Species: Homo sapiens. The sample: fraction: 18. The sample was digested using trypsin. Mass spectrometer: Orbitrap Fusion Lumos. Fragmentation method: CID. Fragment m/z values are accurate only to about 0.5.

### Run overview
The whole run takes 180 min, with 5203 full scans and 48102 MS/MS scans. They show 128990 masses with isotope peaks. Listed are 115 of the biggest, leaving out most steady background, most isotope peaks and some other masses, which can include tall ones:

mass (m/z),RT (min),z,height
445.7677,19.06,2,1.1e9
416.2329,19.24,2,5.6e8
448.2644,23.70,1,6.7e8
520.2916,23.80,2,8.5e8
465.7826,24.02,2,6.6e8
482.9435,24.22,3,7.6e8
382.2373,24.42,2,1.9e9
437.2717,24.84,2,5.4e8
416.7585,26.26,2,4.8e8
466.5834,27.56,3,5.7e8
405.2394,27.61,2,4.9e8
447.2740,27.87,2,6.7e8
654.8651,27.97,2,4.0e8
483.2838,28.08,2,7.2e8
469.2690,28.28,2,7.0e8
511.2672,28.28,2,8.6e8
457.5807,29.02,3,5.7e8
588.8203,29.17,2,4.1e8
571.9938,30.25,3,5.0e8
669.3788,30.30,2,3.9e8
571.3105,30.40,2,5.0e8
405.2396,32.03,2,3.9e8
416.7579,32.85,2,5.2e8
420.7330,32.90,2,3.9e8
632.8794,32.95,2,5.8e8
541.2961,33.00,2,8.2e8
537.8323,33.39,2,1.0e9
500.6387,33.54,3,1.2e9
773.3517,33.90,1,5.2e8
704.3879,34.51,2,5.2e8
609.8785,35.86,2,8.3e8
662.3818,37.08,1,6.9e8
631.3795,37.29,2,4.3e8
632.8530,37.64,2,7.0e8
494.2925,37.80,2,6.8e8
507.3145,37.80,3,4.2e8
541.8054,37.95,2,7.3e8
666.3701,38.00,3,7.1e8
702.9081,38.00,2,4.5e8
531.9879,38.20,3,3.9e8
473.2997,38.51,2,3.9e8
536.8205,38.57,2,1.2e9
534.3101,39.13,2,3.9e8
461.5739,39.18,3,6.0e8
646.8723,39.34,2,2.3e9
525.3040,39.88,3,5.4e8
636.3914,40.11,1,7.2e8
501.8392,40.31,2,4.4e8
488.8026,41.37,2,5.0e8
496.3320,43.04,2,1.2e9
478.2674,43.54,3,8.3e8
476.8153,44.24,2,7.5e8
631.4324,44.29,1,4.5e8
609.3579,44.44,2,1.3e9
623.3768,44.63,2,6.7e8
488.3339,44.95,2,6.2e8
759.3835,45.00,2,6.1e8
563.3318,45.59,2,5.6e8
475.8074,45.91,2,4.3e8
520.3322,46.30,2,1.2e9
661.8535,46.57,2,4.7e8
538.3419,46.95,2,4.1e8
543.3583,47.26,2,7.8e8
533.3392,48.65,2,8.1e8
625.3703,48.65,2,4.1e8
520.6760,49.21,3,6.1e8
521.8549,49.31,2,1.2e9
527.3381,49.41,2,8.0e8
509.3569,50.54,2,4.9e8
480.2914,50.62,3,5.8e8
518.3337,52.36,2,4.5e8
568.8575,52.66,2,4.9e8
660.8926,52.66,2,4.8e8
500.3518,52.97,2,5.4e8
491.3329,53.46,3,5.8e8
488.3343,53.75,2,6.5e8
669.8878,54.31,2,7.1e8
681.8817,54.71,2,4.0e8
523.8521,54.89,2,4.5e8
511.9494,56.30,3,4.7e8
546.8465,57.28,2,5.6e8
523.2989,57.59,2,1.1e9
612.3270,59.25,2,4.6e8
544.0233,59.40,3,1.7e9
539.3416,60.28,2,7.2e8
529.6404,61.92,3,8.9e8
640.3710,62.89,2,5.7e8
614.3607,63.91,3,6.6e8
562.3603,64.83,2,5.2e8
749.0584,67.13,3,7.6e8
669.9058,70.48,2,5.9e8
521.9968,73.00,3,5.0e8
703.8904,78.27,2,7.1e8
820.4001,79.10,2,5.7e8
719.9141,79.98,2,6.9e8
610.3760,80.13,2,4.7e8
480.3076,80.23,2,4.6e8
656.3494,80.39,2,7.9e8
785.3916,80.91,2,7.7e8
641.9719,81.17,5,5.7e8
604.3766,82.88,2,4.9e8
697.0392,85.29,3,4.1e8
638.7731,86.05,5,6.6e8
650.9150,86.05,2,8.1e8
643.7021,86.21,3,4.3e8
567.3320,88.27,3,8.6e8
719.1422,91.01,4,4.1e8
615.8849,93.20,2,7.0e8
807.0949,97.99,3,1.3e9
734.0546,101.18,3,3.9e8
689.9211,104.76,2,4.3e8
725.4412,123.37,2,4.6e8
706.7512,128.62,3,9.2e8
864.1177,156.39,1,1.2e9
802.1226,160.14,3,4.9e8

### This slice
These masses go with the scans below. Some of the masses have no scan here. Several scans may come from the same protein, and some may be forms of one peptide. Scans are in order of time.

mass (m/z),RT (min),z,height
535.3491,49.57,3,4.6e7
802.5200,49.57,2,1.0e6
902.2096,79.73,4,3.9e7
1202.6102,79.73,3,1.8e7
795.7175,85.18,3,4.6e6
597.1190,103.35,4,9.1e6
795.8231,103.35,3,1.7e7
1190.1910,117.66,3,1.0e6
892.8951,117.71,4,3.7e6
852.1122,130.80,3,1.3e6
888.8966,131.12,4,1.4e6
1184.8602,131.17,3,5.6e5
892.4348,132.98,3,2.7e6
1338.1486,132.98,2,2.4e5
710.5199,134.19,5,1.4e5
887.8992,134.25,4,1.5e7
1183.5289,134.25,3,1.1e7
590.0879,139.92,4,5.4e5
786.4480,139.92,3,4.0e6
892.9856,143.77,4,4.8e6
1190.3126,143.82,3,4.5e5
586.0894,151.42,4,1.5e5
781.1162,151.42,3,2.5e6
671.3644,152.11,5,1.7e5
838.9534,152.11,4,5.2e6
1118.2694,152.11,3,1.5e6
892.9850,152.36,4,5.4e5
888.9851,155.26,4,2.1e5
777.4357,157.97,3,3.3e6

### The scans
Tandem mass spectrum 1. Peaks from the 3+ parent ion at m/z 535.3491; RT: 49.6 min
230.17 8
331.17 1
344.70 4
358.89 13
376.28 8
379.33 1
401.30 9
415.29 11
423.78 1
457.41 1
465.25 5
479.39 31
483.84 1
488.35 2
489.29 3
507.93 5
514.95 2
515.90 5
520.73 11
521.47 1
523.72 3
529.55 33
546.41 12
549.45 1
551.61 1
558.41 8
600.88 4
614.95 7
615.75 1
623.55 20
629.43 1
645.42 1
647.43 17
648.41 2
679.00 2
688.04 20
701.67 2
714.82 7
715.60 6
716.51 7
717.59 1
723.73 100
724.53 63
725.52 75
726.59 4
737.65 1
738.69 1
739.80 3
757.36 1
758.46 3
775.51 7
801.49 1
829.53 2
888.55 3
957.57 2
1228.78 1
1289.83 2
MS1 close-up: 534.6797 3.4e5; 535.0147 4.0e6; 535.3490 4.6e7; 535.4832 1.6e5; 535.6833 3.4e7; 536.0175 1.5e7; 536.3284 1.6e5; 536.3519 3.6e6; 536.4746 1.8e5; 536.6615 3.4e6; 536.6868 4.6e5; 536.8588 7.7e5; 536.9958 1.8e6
Fragment matches: y1 +K(+229.16) (376.28), y2 +L (489.29), y3 +G (546.41), y4 +T (647.43), y5 +Q (775.51), y6 +I (888.55), y7(2+) +K(+229.16) (623.55), b2 +(+229.16)-EK(+229.16) (716.51), b2(2+) (358.89), b3(2+) +I (415.29), b4(2+) +Q (479.39), b6(2+) +TG (558.41), b7 +L (1228.78), y5-NH3 (758.46), b5-H2O(2+) (520.73), precursor-H2O(3+) (529.55), y4+i (648.41), b2+i (717.59)
Putative IDs:
- (+229.16)-EK(+229.16)IQTGLK(+229.16): 99%
From: Ras GTPase-activating-like protein IQGAP1 (IQGAP1, P46940)

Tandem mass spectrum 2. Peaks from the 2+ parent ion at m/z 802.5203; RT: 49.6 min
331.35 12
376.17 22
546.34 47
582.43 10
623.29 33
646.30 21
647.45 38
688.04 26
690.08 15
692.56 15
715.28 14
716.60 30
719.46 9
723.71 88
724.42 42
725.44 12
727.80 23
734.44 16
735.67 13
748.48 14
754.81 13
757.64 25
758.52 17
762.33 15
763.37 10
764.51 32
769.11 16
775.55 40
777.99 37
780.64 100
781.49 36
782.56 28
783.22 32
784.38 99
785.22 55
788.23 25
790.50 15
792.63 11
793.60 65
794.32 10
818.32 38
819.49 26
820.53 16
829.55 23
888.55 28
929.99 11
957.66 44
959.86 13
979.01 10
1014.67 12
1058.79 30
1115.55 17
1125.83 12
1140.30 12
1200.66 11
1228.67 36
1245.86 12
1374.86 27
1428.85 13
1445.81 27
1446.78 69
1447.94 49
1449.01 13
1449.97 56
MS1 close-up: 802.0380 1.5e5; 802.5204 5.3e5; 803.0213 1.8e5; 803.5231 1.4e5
Same neutral mass as scan 1, in a different charge state and at about the same time. The peaks in common include scan 1's b2, b7, y1, y3, y4, y5 and y6.
Fragment matches: y1 +K(+229.16) (376.17), y3 +GL (546.34), y4 +T (647.45), y5 +Q (775.55), y6 +I (888.55), y7 +K(+229.16) (1245.86), b2 +(+229.16)-EK(+229.16) (716.60), b3 +I (829.55), b4 +Q (957.66), b5 +T (1058.79), b6 +G (1115.55), b7 +L (1228.67), a1 (331.35), precursor-H2O(2+) (793.60)
Putative IDs:
- (+229.16)-EK(+229.16)IQTGLK(+229.16): 99%
From: Ras GTPase-activating-like protein IQGAP1 (IQGAP1, P46940)

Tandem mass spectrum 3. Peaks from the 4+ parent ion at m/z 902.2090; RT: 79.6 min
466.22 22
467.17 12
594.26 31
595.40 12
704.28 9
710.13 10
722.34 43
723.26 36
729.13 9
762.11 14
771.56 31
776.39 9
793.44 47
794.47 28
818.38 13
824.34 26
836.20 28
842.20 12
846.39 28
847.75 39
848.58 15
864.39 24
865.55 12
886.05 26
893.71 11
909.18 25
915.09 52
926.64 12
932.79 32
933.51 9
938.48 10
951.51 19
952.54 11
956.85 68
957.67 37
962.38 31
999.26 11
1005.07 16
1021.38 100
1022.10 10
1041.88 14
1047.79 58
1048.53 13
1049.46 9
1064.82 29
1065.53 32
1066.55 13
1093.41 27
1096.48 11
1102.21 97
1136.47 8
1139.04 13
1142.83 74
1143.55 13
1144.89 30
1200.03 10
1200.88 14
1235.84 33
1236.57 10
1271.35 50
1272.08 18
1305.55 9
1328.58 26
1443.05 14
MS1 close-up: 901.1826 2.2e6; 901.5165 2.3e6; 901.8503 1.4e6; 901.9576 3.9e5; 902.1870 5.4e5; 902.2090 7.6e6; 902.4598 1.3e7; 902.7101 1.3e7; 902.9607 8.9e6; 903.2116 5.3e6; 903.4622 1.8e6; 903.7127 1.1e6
Fragment matches: y3 +YQR (466.22), y4 +Q (594.26), y5 +Q (722.34), y6 +A (793.44), y7 +A (864.39), y8 +S (951.51), y9 +N (1065.53), y10 +A (1136.47), y16(2+) (847.75), b6 (846.39), b10(2+) (771.56), b11(2+) +E (836.20), b14(2+) +ELQ (1021.38), b15(2+) +S (1064.82), b17(2+) +GV (1142.83), b18(2+) +D (1200.03), b19(2+) +A (1235.84), b20(2+) +A (1271.35), b24(2+) (1443.05), y6-NH3 (776.39), y12-NH3 (1305.55), a6 (818.38), y4+i (595.40), y6+i (794.47), y7+i (865.55), y8+i (952.54), y9+i (1066.55)
Putative IDs:
- (+229.16)-QSGQTDPLQK(+229.16)EELQSGVDAANSAAQQYQR: 99%
From: Ras GTPase-activating-like protein IQGAP1 (IQGAP1, P46940)

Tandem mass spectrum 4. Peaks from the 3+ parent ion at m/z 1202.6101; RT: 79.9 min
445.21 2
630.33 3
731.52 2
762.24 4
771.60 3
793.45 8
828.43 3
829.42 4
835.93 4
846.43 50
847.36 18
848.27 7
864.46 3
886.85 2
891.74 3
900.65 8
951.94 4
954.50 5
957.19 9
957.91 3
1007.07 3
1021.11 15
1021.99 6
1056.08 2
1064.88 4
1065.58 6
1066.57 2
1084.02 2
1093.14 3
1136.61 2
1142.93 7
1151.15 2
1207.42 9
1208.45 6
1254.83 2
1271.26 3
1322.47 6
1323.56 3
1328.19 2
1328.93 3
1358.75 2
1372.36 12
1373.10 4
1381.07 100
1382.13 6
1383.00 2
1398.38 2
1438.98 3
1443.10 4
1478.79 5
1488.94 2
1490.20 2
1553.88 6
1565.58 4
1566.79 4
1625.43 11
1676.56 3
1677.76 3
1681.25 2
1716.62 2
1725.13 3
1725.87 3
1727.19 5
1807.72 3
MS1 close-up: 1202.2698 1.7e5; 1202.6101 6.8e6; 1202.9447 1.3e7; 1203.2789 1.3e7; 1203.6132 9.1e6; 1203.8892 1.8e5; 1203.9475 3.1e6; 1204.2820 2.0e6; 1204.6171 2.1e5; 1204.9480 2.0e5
The same neutral mass as scan 3, in a different charge state and at about the same time. Recurring here: that scan's b14(2+), b15(2+), b17(2+), b20(2+), y6, y7, y9 and y10.
Fragment matches: y6 (793.45), y7 +A (864.46), y9 +NS (1065.58), y10 +A (1136.61), y11 +A (1207.42), y14 +GVD (1478.79), y23(2+) (1381.07), y25(2+) +TD (1488.94), b2 +(+229.16)-QS (445.21), b4 +GQ (630.33), b6 +TD (846.43), b10(2+) (771.60), b12(2+) +EE (900.65), b13(2+) +L (957.19), b14(2+) +Q (1021.11), b15(2+) +S (1064.88), b16(2+) +G (1093.14), b17(2+) +V (1142.93), b20(2+) +DAA (1271.26), b21(2+) +N (1328.19), b28(2+) (1716.62), b6-H2O (828.43), b6-NH3 (829.42), b6+i (847.36), y9+i (1066.57), y11+i (1208.45)
Putative IDs:
- (+229.16)-QSGQTDPLQK(+229.16)EELQSGVDAANSAAQQYQR: 99%
From: Ras GTPase-activating-like protein IQGAP1 (IQGAP1, P46940)

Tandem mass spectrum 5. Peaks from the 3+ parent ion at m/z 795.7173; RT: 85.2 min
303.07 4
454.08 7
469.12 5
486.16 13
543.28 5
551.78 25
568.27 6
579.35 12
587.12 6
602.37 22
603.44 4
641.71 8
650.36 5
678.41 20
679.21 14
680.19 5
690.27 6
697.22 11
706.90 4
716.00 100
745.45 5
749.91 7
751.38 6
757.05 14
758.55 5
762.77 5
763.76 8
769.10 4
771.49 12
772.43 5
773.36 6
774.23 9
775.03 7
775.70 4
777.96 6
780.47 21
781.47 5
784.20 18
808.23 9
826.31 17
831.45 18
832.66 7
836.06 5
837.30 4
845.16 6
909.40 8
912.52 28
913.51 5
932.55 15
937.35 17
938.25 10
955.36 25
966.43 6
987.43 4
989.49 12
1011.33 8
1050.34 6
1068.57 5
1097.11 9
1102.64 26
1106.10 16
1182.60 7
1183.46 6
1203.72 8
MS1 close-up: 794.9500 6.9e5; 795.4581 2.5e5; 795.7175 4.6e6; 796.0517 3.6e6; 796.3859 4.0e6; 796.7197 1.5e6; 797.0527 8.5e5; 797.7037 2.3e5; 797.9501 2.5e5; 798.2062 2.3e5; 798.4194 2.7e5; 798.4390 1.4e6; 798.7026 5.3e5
Fragment matches: y3 +C(+47.98)QR (454.08), y4 +N (568.27), y5 +E (697.22), y6 +E (826.31), y7 +E (955.36), y8 +I (1068.57), y9 +N (1182.60), y13(2+) (777.96), b6 (831.45), b7 +T (932.55), b8 +G (989.49), b9 +L (1102.64), b9(2+) (551.78), b10 +T (1203.72), b10(2+) (602.37), b12(2+) +NI (716.00), b13(2+) +E (780.47), b18(2+) (1106.10), y6-H2O (808.23), y7-H2O (937.35), y8-H2O (1050.34), b11-H2O(2+) (650.36), b12-H2O(2+) (706.90), b13-H2O(2+) (771.49), b18-H2O(2+) (1097.11), y7-H2O+i (938.25), y9+i (1183.46)
Putative IDs:
- (+229.16)-QLSSSVTGLTNIEEENC(+47.98)QR: 85%
From: Ras GTPase-activating-like protein IQGAP1 (IQGAP1, P46940)

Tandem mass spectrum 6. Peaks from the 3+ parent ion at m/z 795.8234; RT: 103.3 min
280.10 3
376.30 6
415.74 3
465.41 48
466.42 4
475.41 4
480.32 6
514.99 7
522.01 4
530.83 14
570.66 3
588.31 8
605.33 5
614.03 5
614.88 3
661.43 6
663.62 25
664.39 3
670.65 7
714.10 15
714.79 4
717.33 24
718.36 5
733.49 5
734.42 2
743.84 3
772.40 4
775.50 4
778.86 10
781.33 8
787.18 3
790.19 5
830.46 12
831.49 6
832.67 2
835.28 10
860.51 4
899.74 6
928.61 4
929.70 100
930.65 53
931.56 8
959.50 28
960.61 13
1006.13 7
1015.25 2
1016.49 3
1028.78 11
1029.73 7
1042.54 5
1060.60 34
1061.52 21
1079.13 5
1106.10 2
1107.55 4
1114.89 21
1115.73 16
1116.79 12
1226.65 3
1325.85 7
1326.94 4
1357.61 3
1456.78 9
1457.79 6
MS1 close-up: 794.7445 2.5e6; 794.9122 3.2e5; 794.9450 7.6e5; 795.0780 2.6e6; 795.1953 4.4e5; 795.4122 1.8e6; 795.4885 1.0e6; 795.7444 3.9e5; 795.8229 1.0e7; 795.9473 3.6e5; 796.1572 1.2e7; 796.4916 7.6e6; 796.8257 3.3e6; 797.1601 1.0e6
Fragment matches: y1 +K(+229.16) (376.30), y2 +K(+229.16) (733.49), y4 +PV (929.70), y4(2+) (465.41), y5 +V (1028.78), y5(2+) (514.99), y8 +PSL (1325.85), y8(2+) (663.62), y9(2+) +T (714.10), y10(2+) +E (778.86), y11(2+) +L (835.28), y12(2+) +E (899.74), b4 (588.31), b5 +E (717.33), b6 +L (830.46), b7 +E (959.50), b8 +T (1060.60), b8(2+) (530.83), b11 +PSL (1357.61), b12 +V (1456.78), b8-H2O (1042.54), b10-H2O (1226.65), b5+i (718.36), y2+i (734.42), b6+i (831.49), y4+i (930.65), b7+i (960.61), y5+i (1029.73), b8+i (1061.52), y8+i (1326.94), b12+i (1457.79)
Putative IDs:
- (+229.16)-STGLELETPSLVPVK(+229.16)K(+229.16): 99%
From: Serine/threonine-protein phosphatase 1 regulatory subunit 10 (PPP1R10, Q96QC0)

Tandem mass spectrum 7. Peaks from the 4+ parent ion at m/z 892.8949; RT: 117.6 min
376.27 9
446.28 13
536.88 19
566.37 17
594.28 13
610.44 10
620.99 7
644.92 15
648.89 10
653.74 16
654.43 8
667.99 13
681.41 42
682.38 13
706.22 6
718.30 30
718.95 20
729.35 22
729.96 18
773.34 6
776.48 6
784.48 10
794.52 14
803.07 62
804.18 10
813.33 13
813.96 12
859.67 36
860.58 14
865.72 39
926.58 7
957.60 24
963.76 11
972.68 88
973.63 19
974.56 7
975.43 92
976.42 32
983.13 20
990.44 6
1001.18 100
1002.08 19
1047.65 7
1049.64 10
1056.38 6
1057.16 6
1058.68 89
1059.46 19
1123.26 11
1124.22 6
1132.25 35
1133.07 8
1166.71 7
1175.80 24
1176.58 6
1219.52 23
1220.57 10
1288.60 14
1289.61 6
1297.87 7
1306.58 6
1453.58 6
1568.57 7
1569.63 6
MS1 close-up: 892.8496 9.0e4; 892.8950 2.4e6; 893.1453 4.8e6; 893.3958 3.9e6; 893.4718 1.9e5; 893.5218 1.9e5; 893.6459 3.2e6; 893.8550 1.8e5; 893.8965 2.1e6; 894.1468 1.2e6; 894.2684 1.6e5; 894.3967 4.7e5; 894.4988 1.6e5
Fragment matches: y1 +K(+229.16) (376.27), y2 +W(+3.99) (566.37), y3 +D (681.41), y4 +I (794.52), y8(2+) (620.99), y10(2+) +GC(+57.02) (729.35), y11(2+) +M(+15.99) (803.07), y12(2+) +I (859.67), y14(2+) +PE (972.68), y15(2+) +G (1001.18), y16(2+) +D (1058.68), y17(2+) +F (1132.25), y18(2+) +S (1175.80), y20(2+) +PF (1297.87), b2 +(+229.16)-SE (446.28), b5 +PDD (773.34), b7 +SD (975.43), b8(2+) +P (536.88), b9 +F (1219.52), b9(2+) (610.44), b10 +S (1306.58), b11 +F (1453.58), b12 +D (1568.57), b13(2+) +G (813.33), b15(2+) +PE (926.58), b16(2+) +I (983.13), b17(2+) +M(+15.99) (1056.38), y4-H2O (776.48), y16-H2O(2+) (1049.64), y17-H2O(2+) (1123.26), y18-H2O(2+) (1166.71), b17-H2O(2+) (1047.65), b10-H2O or y20-H2O(2+) (1288.60), y3+i (682.38), b7+i (976.42), b9+i (1220.57), b12+i (1569.63)
Putative IDs:
- (+229.16)-SEPDDSDPFSFDGPEIM(+15.99)GC(+57.02)TGC(+57.02)QIDW(+3.99)K(+229.16): 90%
From: Nucleosome assembly protein 1-like 1 (NAP1L1, P55209)

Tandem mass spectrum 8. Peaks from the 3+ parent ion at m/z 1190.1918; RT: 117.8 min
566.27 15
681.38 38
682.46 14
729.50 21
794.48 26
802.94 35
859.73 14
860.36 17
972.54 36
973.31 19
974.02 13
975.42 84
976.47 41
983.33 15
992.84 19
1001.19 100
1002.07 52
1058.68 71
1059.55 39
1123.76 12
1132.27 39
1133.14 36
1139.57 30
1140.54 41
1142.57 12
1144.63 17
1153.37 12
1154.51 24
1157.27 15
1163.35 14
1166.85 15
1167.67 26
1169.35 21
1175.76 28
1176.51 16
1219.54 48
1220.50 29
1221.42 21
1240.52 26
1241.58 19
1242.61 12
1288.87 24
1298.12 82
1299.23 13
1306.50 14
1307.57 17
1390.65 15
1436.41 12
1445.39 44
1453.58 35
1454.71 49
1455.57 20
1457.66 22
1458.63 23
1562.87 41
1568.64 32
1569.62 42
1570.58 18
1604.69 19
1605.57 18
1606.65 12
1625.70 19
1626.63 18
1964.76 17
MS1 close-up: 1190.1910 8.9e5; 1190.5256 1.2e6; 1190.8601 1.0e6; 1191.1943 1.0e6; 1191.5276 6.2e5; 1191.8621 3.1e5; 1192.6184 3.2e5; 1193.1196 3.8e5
The same neutral mass as scan 7, in a different charge state and at about the same time. Shared peaks include that scan's y4, y10(2+), y11(2+), y14(2+), y15(2+), y16(2+), y17(2+) and y18(2+).
Fragment matches: y2 +W(+3.99)K(+229.16) (566.27), y3 +D (681.38), y4 +I (794.48), y7 +GC(+57.02)Q (1139.57), y8 +T (1240.52), y10 +GC(+57.02) (1457.66), y10(2+) (729.50), y11 +M(+15.99) (1604.69), y11(2+) (802.94), y14(2+) +PEI (972.54), y15(2+) +G (1001.19), y16(2+) +D (1058.68), y17(2+) +F (1132.27), y18(2+) +S (1175.76), b6 (860.36), b7 +D (975.42), b9 +PF (1219.54), b10 +S (1306.50), b11 +F (1453.58), b12 +D (1568.64), b13 +G (1625.70), b16 +PEI (1964.76), b16(2+) (983.33), b16-H2O(2+) (974.02), y3+i (682.46), b7+i (976.47), b9+i (1220.50), y8+i (1241.58), y10+i (1458.63), y11+i (1605.57)
Putative IDs:
- (+229.16)-SEPDDSDPFSFDGPEIM(+15.99)GC(+57.02)TGC(+57.02)QIDW(+3.99)K(+229.16): 90%
From: Nucleosome assembly protein 1-like 1 (NAP1L1, P55209)

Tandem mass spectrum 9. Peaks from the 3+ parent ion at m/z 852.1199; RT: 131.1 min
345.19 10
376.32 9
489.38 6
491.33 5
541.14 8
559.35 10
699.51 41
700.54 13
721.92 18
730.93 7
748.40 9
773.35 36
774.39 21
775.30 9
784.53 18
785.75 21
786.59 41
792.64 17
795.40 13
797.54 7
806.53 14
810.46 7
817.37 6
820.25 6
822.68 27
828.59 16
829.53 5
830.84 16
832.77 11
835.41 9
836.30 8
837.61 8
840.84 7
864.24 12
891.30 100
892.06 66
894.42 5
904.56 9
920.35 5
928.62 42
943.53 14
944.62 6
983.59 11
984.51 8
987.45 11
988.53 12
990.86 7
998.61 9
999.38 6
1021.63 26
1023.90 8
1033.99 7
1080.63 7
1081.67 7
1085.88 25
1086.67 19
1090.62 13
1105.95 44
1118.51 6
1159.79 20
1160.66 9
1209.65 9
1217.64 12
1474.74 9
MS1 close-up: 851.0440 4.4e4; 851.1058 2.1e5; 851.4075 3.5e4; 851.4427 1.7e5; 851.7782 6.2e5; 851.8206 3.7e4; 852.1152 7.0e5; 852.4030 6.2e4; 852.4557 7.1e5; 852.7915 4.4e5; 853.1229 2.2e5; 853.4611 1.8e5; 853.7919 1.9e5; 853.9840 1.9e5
Fragment matches: y1 +K(+229.16) (376.32), y2 +L (489.38), y4 +PI (699.51), y5 +E (828.59), y6 +D (943.53), y7 +H (1080.63), y8 +E (1209.65), y11(2+) +MVQ (784.53), y15(2+) (998.61), y17(2+) +VD (1105.95), b1 +(+229.16)-N(+0.98) (345.19), b3 +VD (559.35), b7 (987.45), b8 +M (1118.51), b9 +V (1217.64), b11 +QE (1474.74), b12(2+) +H (806.53), b13(2+) +D (864.24), b14(2+) +E (928.62), b16(2+) +PI (1033.99), y5-H2O (810.46), b12-H2O(2+) (797.54), y7(2+) or b3-H2O (541.14), y4+i (700.54), y5+i (829.53), y6+i (944.62)
Putative IDs:
- (+229.16)-N(+0.98)VDLLSDMVQEHDEPILK(+229.16): 98%
From: Nucleosome assembly protein 1-like 1 (NAP1L1, P55209)

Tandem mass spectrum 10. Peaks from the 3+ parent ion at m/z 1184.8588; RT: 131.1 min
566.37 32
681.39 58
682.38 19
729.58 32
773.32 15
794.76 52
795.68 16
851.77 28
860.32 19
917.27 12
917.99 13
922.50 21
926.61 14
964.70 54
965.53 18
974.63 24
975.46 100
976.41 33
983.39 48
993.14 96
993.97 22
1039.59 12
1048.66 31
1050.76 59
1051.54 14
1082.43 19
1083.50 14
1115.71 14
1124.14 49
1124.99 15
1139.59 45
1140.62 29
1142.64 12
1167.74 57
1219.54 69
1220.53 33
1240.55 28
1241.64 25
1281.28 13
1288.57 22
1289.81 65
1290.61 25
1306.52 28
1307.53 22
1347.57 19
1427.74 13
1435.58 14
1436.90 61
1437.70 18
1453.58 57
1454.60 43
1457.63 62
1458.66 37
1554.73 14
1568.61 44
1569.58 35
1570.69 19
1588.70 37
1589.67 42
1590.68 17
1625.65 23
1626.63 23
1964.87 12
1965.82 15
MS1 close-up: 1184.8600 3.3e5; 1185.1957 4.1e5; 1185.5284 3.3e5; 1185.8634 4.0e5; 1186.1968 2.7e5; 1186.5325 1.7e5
Against scan 7, this peptide measures about 16.00 Da lighter. The peaks in common include scan 7's b10, b11, b12, b15(2+), b16(2+), y2, y3 and y10(2+). Moved by the same mass, divided by the ion's charge: scan 7's b17(2+) to 1048.66, y14(2+) to 964.70, y15(2+) to 993.14, y16(2+) to 1050.76, y17(2+) to 1124.14.
Fragment matches: y2 +W(+3.99)K(+229.16) (566.37), y3 +D (681.39), y5 +QI (922.50), y6 +C(+57.02) (1082.43), y7 +G (1139.59), y8 +T (1240.55), y10 +GC(+57.02) (1457.63), y10(2+) (729.58), y11 +M (1588.70), y14(2+) +PEI (964.70), y15(2+) +G (993.14), y16(2+) +D (1050.76), y17(2+) +F (1124.14), y18(2+) +S (1167.74), y20(2+) +PF (1289.81), y21(2+) +D (1347.57), b5 (773.32), b6 +S (860.32), b7 +D (975.46), b9 +PF (1219.54), b10 +S (1306.52), b11 +F (1453.58), b12 +D (1568.61), b13 +G (1625.65), b15(2+) +PE (926.61), b16 +I (1964.87), b16(2+) (983.39), b17(2+) +M (1048.66), b24(2+) (1436.90), b10-H2O (1288.57), b11-H2O (1435.58), b17-H2O(2+) (1039.59), b24-H2O(2+) (1427.74), y3+i (682.38), b7+i (976.41), y6+i (1083.50), y7+i (1140.62), b9+i (1220.53), y8+i (1241.64), b10+i (1307.53), b11+i (1454.60), y10+i (1458.66), b12+i (1569.58), b13+i (1626.63), b16+i (1965.82)
Putative IDs:
- (+229.16)-SEPDDSDPFSFDGPEIMGC(+57.02)TGC(+57.02)QIDW(+3.99)K(+229.16): 90%
From: Nucleosome assembly protein 1-like 1 (NAP1L1, P55209)

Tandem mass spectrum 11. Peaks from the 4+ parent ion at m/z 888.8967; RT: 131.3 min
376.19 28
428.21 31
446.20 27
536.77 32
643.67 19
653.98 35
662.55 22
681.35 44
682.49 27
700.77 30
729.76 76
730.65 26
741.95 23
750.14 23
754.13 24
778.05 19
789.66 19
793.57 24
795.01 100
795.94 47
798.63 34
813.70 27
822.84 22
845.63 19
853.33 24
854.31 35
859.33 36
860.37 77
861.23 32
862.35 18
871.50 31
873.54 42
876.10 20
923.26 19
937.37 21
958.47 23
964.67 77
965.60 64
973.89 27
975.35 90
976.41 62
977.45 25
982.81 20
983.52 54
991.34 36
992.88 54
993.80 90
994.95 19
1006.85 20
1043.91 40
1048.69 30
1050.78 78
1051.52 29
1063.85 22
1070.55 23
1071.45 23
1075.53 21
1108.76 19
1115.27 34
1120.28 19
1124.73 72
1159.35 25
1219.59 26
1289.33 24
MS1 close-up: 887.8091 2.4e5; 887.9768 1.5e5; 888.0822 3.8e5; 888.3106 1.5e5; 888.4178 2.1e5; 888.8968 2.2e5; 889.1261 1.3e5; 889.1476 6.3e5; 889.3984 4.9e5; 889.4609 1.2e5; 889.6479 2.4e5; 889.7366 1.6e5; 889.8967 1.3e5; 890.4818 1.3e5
Fragment matches: y1 +K(+229.16) (376.19), y3 +DW(+3.99) (681.35), y9(2+) (700.77), y11(2+) +MG (795.01), y14(2+) +PEI (964.67), y15(2+) +G (992.88), y16(2+) +D (1050.78), b2 +(+229.16)-SE (446.20), b6 (860.37), b7 +D (975.35), b9 +PF (1219.59), b13(2+) (813.70), b16(2+) +PEI (982.81), b17(2+) +M (1048.69), b2-H2O (428.21), b16-H2O(2+) (973.89), b6+i (861.23), b7+i (976.41)
Putative IDs:
- (+229.16)-SEPDDSDPFSFDGPEIMGC(+57.02)TGC(+57.02)QIDW(+3.99)K(+229.16): 40%
From: Nucleosome assembly protein 1-like 1 (NAP1L1, P55209), if the peptide is right

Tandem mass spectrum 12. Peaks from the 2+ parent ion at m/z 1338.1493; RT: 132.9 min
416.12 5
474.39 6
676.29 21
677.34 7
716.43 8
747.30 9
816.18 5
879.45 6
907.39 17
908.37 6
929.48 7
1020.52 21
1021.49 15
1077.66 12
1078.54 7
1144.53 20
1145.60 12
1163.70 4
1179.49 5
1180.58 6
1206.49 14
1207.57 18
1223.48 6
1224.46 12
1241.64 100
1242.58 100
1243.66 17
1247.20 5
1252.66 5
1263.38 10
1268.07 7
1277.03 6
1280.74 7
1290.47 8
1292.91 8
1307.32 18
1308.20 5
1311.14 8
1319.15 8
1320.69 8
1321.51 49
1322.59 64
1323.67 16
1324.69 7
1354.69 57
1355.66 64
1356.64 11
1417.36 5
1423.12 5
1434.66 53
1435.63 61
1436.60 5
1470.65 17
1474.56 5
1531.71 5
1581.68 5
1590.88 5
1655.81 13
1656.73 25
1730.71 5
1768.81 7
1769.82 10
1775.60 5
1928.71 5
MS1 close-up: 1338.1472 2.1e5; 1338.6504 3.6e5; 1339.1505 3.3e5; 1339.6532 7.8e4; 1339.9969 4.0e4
Fragment matches: y4 (474.39), y6 +LE (716.43), y10 (1144.53), y11 +P (1241.64), y12 +L (1354.69), y15 +GED (1655.81), y16 +L (1768.81), b1 +(+229.16)-W (416.12), b3 +ME (676.29), b4 +A (747.30), b5 +C(+57.02) (907.39), b6 +L (1020.52), b7 +G (1077.66), b8 +E (1206.49), b9 +D (1321.51), b10 +L (1434.66), b11 +P (1531.71), y8-NH3 (929.48), y14-NH3 (1581.68), a5 (879.45), b3+i (677.34), b5+i (908.37), b6+i (1021.49), b7+i (1078.54), y10+i (1145.60)
Putative IDs:
- (+229.16)-WMEAC(+57.02)LGEDLPPTTELEEGLR: 99%
From: Ras GTPase-activating-like protein IQGAP1 (IQGAP1, P46940)

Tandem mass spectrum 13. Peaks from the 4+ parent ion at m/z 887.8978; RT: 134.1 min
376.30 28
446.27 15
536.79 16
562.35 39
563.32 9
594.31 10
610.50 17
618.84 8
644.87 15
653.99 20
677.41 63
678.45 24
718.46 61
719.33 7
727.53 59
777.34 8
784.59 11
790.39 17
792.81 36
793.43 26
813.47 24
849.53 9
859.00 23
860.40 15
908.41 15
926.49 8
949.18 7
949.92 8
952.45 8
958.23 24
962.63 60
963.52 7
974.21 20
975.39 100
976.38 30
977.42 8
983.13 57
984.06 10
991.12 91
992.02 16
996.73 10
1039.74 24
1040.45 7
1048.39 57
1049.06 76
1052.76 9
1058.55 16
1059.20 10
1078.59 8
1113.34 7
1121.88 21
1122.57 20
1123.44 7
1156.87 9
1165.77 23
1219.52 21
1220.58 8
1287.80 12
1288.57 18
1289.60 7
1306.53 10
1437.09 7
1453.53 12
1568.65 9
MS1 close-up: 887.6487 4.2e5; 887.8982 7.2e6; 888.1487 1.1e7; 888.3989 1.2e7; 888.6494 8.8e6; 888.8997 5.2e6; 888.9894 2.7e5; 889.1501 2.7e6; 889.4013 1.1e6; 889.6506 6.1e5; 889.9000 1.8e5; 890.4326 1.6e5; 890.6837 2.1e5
Compared with scan 10, the neutral mass is about 3.99 Da lighter. The peaks in common include that scan's b6, b7, b9, b10, b12, b15(2+) and b16(2+). Moved by the same mass, divided by the ion's charge: scan 10's y2 to 562.35, y3 to 677.41, y6 to 1078.59, y14(2+) to 962.63, y15(2+) to 991.12.
Fragment matches: y1 +K(+229.16) (376.30), y2 +W (562.35), y3 +D (677.41), y4 +I (790.39), y6 +C(+57.02)Q (1078.59), y8(2+) +TG (618.84), y11(2+) +MGC(+57.02) (792.81), y12(2+) +I (849.53), y14(2+) +PE (962.63), y15(2+) +G (991.12), y17(2+) +FD (1121.88), y18(2+) +S (1165.77), y20(2+) +PF (1287.80), b2 +(+229.16)-SE (446.27), b6 (860.40), b7 +D (975.39), b9 +PF (1219.52), b10 +S (1306.53), b10(2+) (653.99), b12 +FD (1568.65), b13(2+) +G (813.47), b15(2+) +PE (926.49), b16(2+) +I (983.13), b10-H2O (1288.57), y10(2+) or b11(2+) (727.53), y16(2+) or b17(2+) (1048.39), b11 or y10 (1453.53), y2+i (563.32), y3+i (678.45), b7+i (976.38), b9+i (1220.58), b10-H2O+i (1289.60)
Putative IDs:
- (+229.16)-SEPDDSDPFSFDGPEIMGC(+57.02)TGC(+57.02)QIDWK(+229.16): 99%
From: Nucleosome assembly protein 1-like 1 (NAP1L1, P55209)

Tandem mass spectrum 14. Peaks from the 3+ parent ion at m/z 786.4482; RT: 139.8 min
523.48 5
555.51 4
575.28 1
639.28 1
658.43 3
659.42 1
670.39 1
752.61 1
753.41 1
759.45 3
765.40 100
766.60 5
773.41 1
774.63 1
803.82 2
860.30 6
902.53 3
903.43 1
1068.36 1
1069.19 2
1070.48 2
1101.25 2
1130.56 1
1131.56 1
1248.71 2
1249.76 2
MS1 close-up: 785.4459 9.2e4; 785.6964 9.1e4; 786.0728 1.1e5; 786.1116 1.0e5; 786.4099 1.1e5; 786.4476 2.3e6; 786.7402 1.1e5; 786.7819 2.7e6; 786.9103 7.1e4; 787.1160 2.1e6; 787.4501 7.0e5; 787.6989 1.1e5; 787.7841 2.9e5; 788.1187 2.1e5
Fragment matches: y7(2+) (555.51), b10 (1248.71), b11(2+) +K(+229.16) (803.82), b10+i (1249.76)
Putative IDs:
- (+229.16)-FLSAIVSSVDK(+229.16)IPYGM(+15.99)R: 90%
From: Ras GTPase-activating-like protein IQGAP1 (IQGAP1, P46940)

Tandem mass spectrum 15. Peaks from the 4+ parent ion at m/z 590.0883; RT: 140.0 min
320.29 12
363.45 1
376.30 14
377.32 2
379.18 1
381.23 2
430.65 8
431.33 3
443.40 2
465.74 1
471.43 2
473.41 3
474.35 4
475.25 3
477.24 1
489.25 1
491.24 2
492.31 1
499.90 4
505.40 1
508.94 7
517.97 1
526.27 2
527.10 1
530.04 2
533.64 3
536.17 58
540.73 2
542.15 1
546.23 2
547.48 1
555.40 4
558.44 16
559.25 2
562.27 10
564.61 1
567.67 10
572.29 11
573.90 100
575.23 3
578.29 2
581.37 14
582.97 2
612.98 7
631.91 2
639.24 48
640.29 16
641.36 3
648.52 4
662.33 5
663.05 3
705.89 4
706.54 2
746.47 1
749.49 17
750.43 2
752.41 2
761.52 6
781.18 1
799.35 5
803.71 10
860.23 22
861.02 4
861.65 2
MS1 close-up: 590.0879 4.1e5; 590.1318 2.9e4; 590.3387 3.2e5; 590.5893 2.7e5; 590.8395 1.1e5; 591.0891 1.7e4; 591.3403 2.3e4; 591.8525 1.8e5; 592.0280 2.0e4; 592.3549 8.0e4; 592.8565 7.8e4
Fragment matches: y5 (639.24), y5(2+) (320.29), y6 +I (752.41), y8(2+) +DK(+229.16) (612.98), y9(2+) +V (662.33), y10(2+) +S (705.89), y11(2+) +S (749.49), b4 (648.52), b5 +I (761.52), b9(2+) (567.67), b11(2+) +DK(+229.16) (803.71), b12(2+) +I (860.23), b9-H2O(2+) (558.44), y5+i (640.29)
Putative IDs:
- (+229.16)-FLSAIVSSVDK(+229.16)IPYGM(+15.99)R: 99%
From: Ras GTPase-activating-like protein IQGAP1 (IQGAP1, P46940)

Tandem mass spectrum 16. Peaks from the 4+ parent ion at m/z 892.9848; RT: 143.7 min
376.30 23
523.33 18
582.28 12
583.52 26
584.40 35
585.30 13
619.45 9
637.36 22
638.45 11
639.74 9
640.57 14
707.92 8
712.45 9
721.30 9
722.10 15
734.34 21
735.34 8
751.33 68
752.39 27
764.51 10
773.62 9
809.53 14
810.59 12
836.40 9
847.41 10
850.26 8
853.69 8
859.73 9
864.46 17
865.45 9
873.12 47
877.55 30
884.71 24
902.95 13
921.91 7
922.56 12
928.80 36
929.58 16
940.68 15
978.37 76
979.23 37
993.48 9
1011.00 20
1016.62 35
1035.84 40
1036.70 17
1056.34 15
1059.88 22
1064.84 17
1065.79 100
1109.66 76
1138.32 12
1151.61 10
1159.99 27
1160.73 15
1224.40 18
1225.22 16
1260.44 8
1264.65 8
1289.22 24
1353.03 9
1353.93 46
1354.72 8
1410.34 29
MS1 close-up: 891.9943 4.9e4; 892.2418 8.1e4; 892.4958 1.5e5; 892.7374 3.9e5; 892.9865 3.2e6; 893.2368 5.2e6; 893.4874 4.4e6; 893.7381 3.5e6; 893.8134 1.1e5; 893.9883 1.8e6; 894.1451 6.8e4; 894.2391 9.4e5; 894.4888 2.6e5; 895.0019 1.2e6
Fragment matches: y1 +K(+229.16) (376.30), y2 +M(+15.99) (523.33), y3 +N (637.36), y4 +N (751.33), y5 +I (864.46), y6 +E (993.48), y14(2+) (1064.84), y15(3+) +Y (764.51), y17(2+) +DL (1260.44), b4 (584.40), b6 +PQ (809.53), b7 +I (922.56), b9(2+) +QD (583.52), b13(2+) (928.80), b14(2+) +V (978.37), b15(2+) +D (1035.84), b17(2+) +FT (1159.99), b18(2+) +E (1224.40), y4-NH3 (734.34), b4+i (585.30), y3+i (638.45), y4-NH3+i (735.34), y4+i (752.39), y5+i (865.45)
Putative IDs:
- (+229.16)-LGLAPQIQDLYGK(+229.16)VDFTEEEINNM(+15.99)K(+229.16): 99%
From: Ras GTPase-activating-like protein IQGAP1 (IQGAP1, P46940)

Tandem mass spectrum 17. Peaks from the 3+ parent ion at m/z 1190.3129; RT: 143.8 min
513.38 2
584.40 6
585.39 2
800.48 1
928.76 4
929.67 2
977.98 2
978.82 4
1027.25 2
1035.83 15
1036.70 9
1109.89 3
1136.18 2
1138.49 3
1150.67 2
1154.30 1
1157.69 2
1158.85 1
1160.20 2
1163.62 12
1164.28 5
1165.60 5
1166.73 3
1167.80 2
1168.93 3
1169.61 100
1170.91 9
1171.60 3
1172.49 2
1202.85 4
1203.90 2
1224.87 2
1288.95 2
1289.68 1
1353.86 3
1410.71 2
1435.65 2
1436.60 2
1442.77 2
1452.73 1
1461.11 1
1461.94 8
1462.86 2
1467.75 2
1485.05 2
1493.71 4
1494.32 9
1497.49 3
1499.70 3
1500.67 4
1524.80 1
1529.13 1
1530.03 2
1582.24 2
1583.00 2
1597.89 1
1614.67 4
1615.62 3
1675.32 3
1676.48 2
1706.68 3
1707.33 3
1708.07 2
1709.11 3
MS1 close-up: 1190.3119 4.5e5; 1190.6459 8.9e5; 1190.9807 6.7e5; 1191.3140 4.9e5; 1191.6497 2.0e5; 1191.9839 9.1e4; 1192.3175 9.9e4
Fragment matches: y10 (1499.70), y11 +D (1614.67), y16(2+) (1202.85), b3 +(+229.16)-LGL (513.38), b4 +A (584.40), b9 (1165.60), b13(2+) (928.76), b19(2+) (1288.95), b15(2+) or y13(2+) (1035.83), b4+i (585.39), b9+i (1166.73), y11+i (1615.62)
Putative IDs:
- (+229.16)-LGLAPQIQDLYGK(+229.16)VDFTEEEINNM(+15.99)K(+229.16): 90%
From: Ras GTPase-activating-like protein IQGAP1 (IQGAP1, P46940)

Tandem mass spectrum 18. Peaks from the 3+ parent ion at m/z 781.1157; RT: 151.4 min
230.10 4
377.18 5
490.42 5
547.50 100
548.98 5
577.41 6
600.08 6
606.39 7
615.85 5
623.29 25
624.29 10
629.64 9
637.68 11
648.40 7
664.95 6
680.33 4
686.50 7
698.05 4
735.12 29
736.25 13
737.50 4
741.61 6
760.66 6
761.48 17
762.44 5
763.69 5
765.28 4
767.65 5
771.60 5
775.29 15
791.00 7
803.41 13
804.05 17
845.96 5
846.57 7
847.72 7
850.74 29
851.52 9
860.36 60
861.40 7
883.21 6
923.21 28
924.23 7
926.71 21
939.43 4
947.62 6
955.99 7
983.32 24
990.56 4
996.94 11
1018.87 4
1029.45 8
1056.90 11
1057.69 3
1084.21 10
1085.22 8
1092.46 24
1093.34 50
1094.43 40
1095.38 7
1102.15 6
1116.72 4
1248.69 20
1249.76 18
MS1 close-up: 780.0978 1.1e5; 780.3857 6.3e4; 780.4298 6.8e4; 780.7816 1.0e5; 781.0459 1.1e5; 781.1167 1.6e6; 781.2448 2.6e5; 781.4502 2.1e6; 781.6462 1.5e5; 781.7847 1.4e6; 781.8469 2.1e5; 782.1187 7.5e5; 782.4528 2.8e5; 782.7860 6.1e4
Relative to scan 14, this peptide measures about 16.00 Da lighter. Shared peaks include scan 14's b10 and b11(2+). Shifted by that mass, divided by the ion's charge: that scan's y7(2+) to 547.50.
Fragment matches: y5 (623.29), y7 +K(+229.16)I (1093.34), y7(2+) (547.50), y10(2+) +SVD (698.05), y11(2+) +S (741.61), y12(2+) +V (791.00), y14(2+) +AI (883.21), y15(2+) +S (926.71), y16(2+) +L (983.32), b1 +(+229.16)-F (377.18), b2 +L (490.42), b3 +S (577.41), b4 +A (648.40), b5 +I (761.48), b7 +VS (947.62), b10 +SVD (1248.69), b11(2+) +K(+229.16) (803.41), b16(2+) (1084.21), b10-H2O(2+) (615.85), b6 or b12(2+) (860.36), precursor-H2O(3+) (775.29), y5+i (624.29), b5+i (762.44), y7+i (1094.43), b10+i (1249.76)
Putative IDs:
- (+229.16)-FLSAIVSSVDK(+229.16)IPYGMR: 99%
From: Ras GTPase-activating-like protein IQGAP1 (IQGAP1, P46940)

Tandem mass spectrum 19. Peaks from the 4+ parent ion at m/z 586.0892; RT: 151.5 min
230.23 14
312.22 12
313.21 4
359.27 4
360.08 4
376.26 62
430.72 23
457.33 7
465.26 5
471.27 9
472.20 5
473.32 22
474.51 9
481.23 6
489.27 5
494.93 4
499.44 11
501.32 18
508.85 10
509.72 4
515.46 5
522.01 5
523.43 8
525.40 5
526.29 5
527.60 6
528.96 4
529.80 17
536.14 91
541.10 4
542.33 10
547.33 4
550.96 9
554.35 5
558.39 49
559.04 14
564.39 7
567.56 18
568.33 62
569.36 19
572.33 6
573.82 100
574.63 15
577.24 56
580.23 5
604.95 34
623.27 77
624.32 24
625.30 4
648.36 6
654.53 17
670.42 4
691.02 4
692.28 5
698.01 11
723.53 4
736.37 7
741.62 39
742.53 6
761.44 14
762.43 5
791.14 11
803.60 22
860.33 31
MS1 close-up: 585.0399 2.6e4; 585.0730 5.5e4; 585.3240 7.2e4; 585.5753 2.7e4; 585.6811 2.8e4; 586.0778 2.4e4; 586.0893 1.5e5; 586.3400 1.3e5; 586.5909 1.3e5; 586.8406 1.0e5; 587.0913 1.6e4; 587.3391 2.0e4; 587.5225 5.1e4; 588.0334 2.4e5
Same neutral mass as scan 18, in a different charge state and at about the same time. Shared peaks include scan 18's b3, b4, b5, b11(2+), y5, y10(2+), y11(2+) and y12(2+).
Fragment matches: y4 (526.29), y5 +P (623.27), y5(2+) (312.22), y6 +I (736.37), y8(2+) +DK(+229.16) (604.95), y9(2+) +V (654.53), y10(2+) +S (698.01), y11(2+) +S (741.62), y12(2+) +V (791.14), b3 +(+229.16)-FLS (577.24), b4 +A (648.36), b5 +I (761.44), b9(2+) (567.56), b11(2+) +DK(+229.16) (803.60), b8-H2O(2+) (508.85), b9-H2O(2+) (558.39), b6(2+) or y9-H2O(3+) (430.72), b12(2+) or b6 (860.33), y5+i (624.32), b5+i (762.43)
Putative IDs:
- (+229.16)-FLSAIVSSVDK(+229.16)IPYGMR: 99%
From: Ras GTPase-activating-like protein IQGAP1 (IQGAP1, P46940)

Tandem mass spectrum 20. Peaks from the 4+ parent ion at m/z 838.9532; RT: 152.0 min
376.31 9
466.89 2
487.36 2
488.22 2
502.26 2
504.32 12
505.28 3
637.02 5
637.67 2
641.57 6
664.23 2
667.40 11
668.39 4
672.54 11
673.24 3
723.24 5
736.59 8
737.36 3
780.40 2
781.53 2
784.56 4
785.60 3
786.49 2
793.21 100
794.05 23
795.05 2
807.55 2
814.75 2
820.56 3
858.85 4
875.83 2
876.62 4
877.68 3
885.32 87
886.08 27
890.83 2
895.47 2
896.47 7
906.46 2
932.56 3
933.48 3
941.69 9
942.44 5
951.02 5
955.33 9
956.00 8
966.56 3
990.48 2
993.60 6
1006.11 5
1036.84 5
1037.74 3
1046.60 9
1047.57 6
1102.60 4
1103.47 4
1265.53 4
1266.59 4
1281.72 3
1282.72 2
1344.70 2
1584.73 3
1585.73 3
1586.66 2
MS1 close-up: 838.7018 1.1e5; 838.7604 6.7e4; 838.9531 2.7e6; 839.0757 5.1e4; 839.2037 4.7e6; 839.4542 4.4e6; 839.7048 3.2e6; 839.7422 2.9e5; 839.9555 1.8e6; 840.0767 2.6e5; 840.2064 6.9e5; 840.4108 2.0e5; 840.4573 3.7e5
Fragment matches: y1 +K(+229.16) (376.31), y2 +Q (504.32), y3 +Y (667.40), y4 +L (780.40), y5 +D (895.47), y6 +A (966.56), y9 +PFA (1281.72), y9(2+) (641.57), y13(2+) (885.32), y14(2+) +L (941.69), b6 (932.56), b7 +N (1046.60), b11(2+) (736.59), b12 +L (1584.73), b12(2+) (793.21), b15(2+) +PQV (955.33), y2-NH3 (487.36), b14-H2O(2+) (896.47), b4 or b10(2+) (672.54), y2+i (505.28), y3+i (668.39), b7+i (1047.57), y9+i (1282.72), b12+i (1585.73)
Putative IDs:
- (+229.16)-TVLELM(+15.99)NPEAQLPQVYPFAADLYQK(+229.16): 99%
From: Ras GTPase-activating-like protein IQGAP1 (IQGAP1, P46940)

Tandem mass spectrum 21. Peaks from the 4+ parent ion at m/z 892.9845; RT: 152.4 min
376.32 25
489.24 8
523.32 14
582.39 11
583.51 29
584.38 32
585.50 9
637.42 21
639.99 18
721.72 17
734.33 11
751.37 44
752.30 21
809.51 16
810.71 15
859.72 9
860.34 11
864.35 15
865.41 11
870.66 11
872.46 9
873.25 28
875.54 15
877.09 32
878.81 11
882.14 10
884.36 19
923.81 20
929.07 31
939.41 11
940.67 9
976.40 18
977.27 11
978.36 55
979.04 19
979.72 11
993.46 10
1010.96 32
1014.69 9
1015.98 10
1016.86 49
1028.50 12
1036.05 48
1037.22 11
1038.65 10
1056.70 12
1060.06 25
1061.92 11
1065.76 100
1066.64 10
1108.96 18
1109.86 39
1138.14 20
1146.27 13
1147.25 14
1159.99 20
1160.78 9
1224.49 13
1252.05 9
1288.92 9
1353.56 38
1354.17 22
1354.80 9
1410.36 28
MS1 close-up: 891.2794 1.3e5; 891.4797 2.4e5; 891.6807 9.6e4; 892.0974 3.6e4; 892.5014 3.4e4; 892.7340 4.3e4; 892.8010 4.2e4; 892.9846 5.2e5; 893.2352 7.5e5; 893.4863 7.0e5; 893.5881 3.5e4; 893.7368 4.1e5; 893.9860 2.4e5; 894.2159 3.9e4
The same precursor as scan 16, but 9 min later. Recurring here: that scan's b17(2+), b18(2+), y1, y2, y3, y4, y5 and y6.
Fragment matches: y1 +K(+229.16) (376.32), y2 +M(+15.99) (523.32), y3 +N (637.42), y4 +N (751.37), y5 +I (864.35), y6 +E (993.46), y15(2+) (1146.27), b4 (584.38), b6 +PQ (809.51), b14(2+) (978.36), b17(2+) +DFT (1159.99), b18(2+) +E (1224.49), b19(2+) +E (1288.92), b20(2+) +E (1353.56), y4-NH3 (734.33), y13(2+) or b15(2+) (1036.05), b4+i (585.50), y4+i (752.30)
Putative IDs:
- (+229.16)-LGLAPQIQDLYGK(+229.16)VDFTEEEINNM(+15.99)K(+229.16): 99%
From: Ras GTPase-activating-like protein IQGAP1 (IQGAP1, P46940)

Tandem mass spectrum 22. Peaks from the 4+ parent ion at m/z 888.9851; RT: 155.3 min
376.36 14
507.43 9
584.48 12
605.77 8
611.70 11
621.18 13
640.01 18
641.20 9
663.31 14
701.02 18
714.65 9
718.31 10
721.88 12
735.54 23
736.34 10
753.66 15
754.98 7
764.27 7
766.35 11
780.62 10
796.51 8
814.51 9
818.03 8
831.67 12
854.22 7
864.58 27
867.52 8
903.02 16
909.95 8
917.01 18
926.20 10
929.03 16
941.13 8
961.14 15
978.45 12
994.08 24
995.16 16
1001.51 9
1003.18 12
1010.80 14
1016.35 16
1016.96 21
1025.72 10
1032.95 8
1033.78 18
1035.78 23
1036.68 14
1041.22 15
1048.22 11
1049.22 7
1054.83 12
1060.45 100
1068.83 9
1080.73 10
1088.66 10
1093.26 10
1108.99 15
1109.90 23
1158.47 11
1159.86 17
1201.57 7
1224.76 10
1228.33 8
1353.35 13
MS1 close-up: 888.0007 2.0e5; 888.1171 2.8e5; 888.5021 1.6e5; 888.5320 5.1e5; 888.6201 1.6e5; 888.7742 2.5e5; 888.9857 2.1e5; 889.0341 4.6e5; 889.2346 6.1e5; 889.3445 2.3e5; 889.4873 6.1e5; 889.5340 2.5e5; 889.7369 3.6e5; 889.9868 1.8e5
Relative to scan 21, this peptide measures about 16.00 Da lighter. Recurring here: scan 21's b4, b14(2+), b17(2+), b20(2+) and y1. Moved by the same mass: scan 21's y2 to 507.43, y4 to 735.54.
Fragment matches: y1 +K(+229.16) (376.36), y2 +M (507.43), y4 +NN (735.54), b4 (584.48), b14(2+) (978.45), b15(2+) +D (1035.78), b17(2+) +FT (1159.86), b20(2+) +EEE (1353.35), y7-H2O (1088.66), b8-NH3 (1033.78)
Putative IDs:
- (+229.16)-LGLAPQIQDLYGK(+229.16)VDFTEEEINNMK(+229.16): 99%
From: Ras GTPase-activating-like protein IQGAP1 (IQGAP1, P46940)

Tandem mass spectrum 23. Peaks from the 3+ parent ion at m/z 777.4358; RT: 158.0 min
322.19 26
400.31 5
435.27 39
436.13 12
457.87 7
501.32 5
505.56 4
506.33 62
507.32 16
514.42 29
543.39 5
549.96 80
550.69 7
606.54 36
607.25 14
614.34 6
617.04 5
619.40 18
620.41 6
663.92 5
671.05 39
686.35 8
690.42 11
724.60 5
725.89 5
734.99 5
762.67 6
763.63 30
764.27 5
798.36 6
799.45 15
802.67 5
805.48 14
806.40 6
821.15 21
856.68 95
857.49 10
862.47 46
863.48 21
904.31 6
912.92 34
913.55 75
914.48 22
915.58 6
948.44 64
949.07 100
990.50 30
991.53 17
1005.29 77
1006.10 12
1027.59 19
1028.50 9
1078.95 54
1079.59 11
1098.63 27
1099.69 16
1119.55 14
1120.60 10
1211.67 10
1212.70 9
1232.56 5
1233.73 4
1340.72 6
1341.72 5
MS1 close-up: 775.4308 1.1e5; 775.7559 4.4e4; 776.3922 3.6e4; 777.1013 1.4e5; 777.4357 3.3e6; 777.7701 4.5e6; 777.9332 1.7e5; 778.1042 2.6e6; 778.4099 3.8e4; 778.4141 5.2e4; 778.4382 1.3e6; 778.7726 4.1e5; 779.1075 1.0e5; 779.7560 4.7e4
Fragment matches: y2 +FR (322.19), y3 +L (435.27), y4 +A (506.33), y5 +L (619.40), y6 +A (690.42), y7 +D (805.48), y8 +G (862.47), y9 +Q (990.50), y10 +E (1119.55), y11 +L (1232.56), y11(2+) (617.04), b3 +(+229.16)-SAL (501.32), b5 +AN (686.35), b6 +I (799.45), b8 +DL (1027.59), b8(2+) (514.42), b9 +A (1098.63), b9(2+) (549.96), b10 +L (1211.67), b10(2+) (606.54), b11 +E (1340.72), b11(2+) (671.05), b12(2+) +Q (734.99), b13(2+) +G (763.63), b14(2+) +D (821.15), b15(2+) +A (856.68), b16(2+) +L (912.92), b17(2+) +A (948.44), b18(2+) +L (1005.29), b19(2+) +F (1078.95), b12-H2O(2+) (725.89), y3+i (436.13), y4+i (507.32), y5+i (620.41), y7+i (806.40), y8+i (863.48), y9+i (991.53), b8+i (1028.50), b9+i (1099.69), y10+i (1120.60), b10+i (1212.70), y11+i (1233.73), b11+i (1341.72)
Putative IDs:
- (+229.16)-SALANIDLALEQGDALALFR: 99%
From: Ras GTPase-activating-like protein IQGAP1 (IQGAP1, P46940)

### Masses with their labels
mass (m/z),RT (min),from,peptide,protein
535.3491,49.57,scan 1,(+229.16)-EK(+229.16)IQTGLK(+229.16),IQGAP1
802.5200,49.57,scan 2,(+229.16)-EK(+229.16)IQTGLK(+229.16),IQGAP1
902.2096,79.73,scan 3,(+229.16)-QSGQTDPLQK(+229.16)EELQSGVDAANSAAQQYQR,IQGAP1
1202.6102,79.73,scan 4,(+229.16)-QSGQTDPLQK(+229.16)EELQSGVDAANSAAQQYQR,IQGAP1
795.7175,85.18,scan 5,(+229.16)-QLSSSVTGLTNIEEENC(+47.98)QR,IQGAP1
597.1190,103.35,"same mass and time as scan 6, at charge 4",(+229.16)-STGLELETPSLVPVK(+229.16)K(+229.16),PPP1R10
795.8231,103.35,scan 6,(+229.16)-STGLELETPSLVPVK(+229.16)K(+229.16),PPP1R10
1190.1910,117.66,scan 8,(+229.16)-SEPDDSDPFSFDGPEIM(+15.99)GC(+57.02)TGC(+57.02)QIDW(+3.99)K(+229.16),NAP1L1
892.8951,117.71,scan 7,(+229.16)-SEPDDSDPFSFDGPEIM(+15.99)GC(+57.02)TGC(+57.02)QIDW(+3.99)K(+229.16),NAP1L1
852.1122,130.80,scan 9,(+229.16)-N(+0.98)VDLLSDMVQEHDEPILK(+229.16),NAP1L1
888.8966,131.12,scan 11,(+229.16)-SEPDDSDPFSFDGPEIMGC(+57.02)TGC(+57.02)QIDW(+3.99)K(+229.16) (only a guess),"NAP1L1, if the peptide is right"
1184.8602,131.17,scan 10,(+229.16)-SEPDDSDPFSFDGPEIMGC(+57.02)TGC(+57.02)QIDW(+3.99)K(+229.16),NAP1L1
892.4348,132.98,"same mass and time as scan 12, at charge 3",(+229.16)-WMEAC(+57.02)LGEDLPPTTELEEGLR,IQGAP1
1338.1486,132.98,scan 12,(+229.16)-WMEAC(+57.02)LGEDLPPTTELEEGLR,IQGAP1
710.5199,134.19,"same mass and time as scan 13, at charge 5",(+229.16)-SEPDDSDPFSFDGPEIMGC(+57.02)TGC(+57.02)QIDWK(+229.16),NAP1L1
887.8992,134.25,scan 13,(+229.16)-SEPDDSDPFSFDGPEIMGC(+57.02)TGC(+57.02)QIDWK(+229.16),NAP1L1
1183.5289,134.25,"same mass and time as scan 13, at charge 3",(+229.16)-SEPDDSDPFSFDGPEIMGC(+57.02)TGC(+57.02)QIDWK(+229.16),NAP1L1
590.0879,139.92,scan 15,(+229.16)-FLSAIVSSVDK(+229.16)IPYGM(+15.99)R,IQGAP1
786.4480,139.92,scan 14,(+229.16)-FLSAIVSSVDK(+229.16)IPYGM(+15.99)R,IQGAP1
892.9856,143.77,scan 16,(+229.16)-LGLAPQIQDLYGK(+229.16)VDFTEEEINNM(+15.99)K(+229.16),IQGAP1
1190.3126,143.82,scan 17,(+229.16)-LGLAPQIQDLYGK(+229.16)VDFTEEEINNM(+15.99)K(+229.16),IQGAP1
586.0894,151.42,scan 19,(+229.16)-FLSAIVSSVDK(+229.16)IPYGMR,IQGAP1
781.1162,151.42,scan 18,(+229.16)-FLSAIVSSVDK(+229.16)IPYGMR,IQGAP1
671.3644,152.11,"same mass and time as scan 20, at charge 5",(+229.16)-TVLELM(+15.99)NPEAQLPQVYPFAADLYQK(+229.16),IQGAP1
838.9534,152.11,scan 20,(+229.16)-TVLELM(+15.99)NPEAQLPQVYPFAADLYQK(+229.16),IQGAP1
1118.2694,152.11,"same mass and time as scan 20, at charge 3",(+229.16)-TVLELM(+15.99)NPEAQLPQVYPFAADLYQK(+229.16),IQGAP1
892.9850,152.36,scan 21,(+229.16)-LGLAPQIQDLYGK(+229.16)VDFTEEEINNM(+15.99)K(+229.16),IQGAP1
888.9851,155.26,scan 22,(+229.16)-LGLAPQIQDLYGK(+229.16)VDFTEEEINNMK(+229.16),IQGAP1
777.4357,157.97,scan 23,(+229.16)-SALANIDLALEQGDALALFR,IQGAP1

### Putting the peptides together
- Scans 1, 2, 3, 4, 5, 12, 14, 15, 16, 17, 18, 19, 20, 21, 22 and 23: 8 peptides of Ras GTPase-activating-like protein IQGAP1 (IQGAP1, P46940). These scans cover residues 53-73, 162-186, 307-326, 359-387, 407-431, 478-496, 1145-1161 and 1457-1464 of its 1657 residues.
- Scans 7, 8, 9, 10 and 13: 2 peptides of Nucleosome assembly protein 1-like 1 (NAP1L1, P55209). These scans cover residues 177-194 and 237-263 of its 391 residues. Scan 11 may belong here too.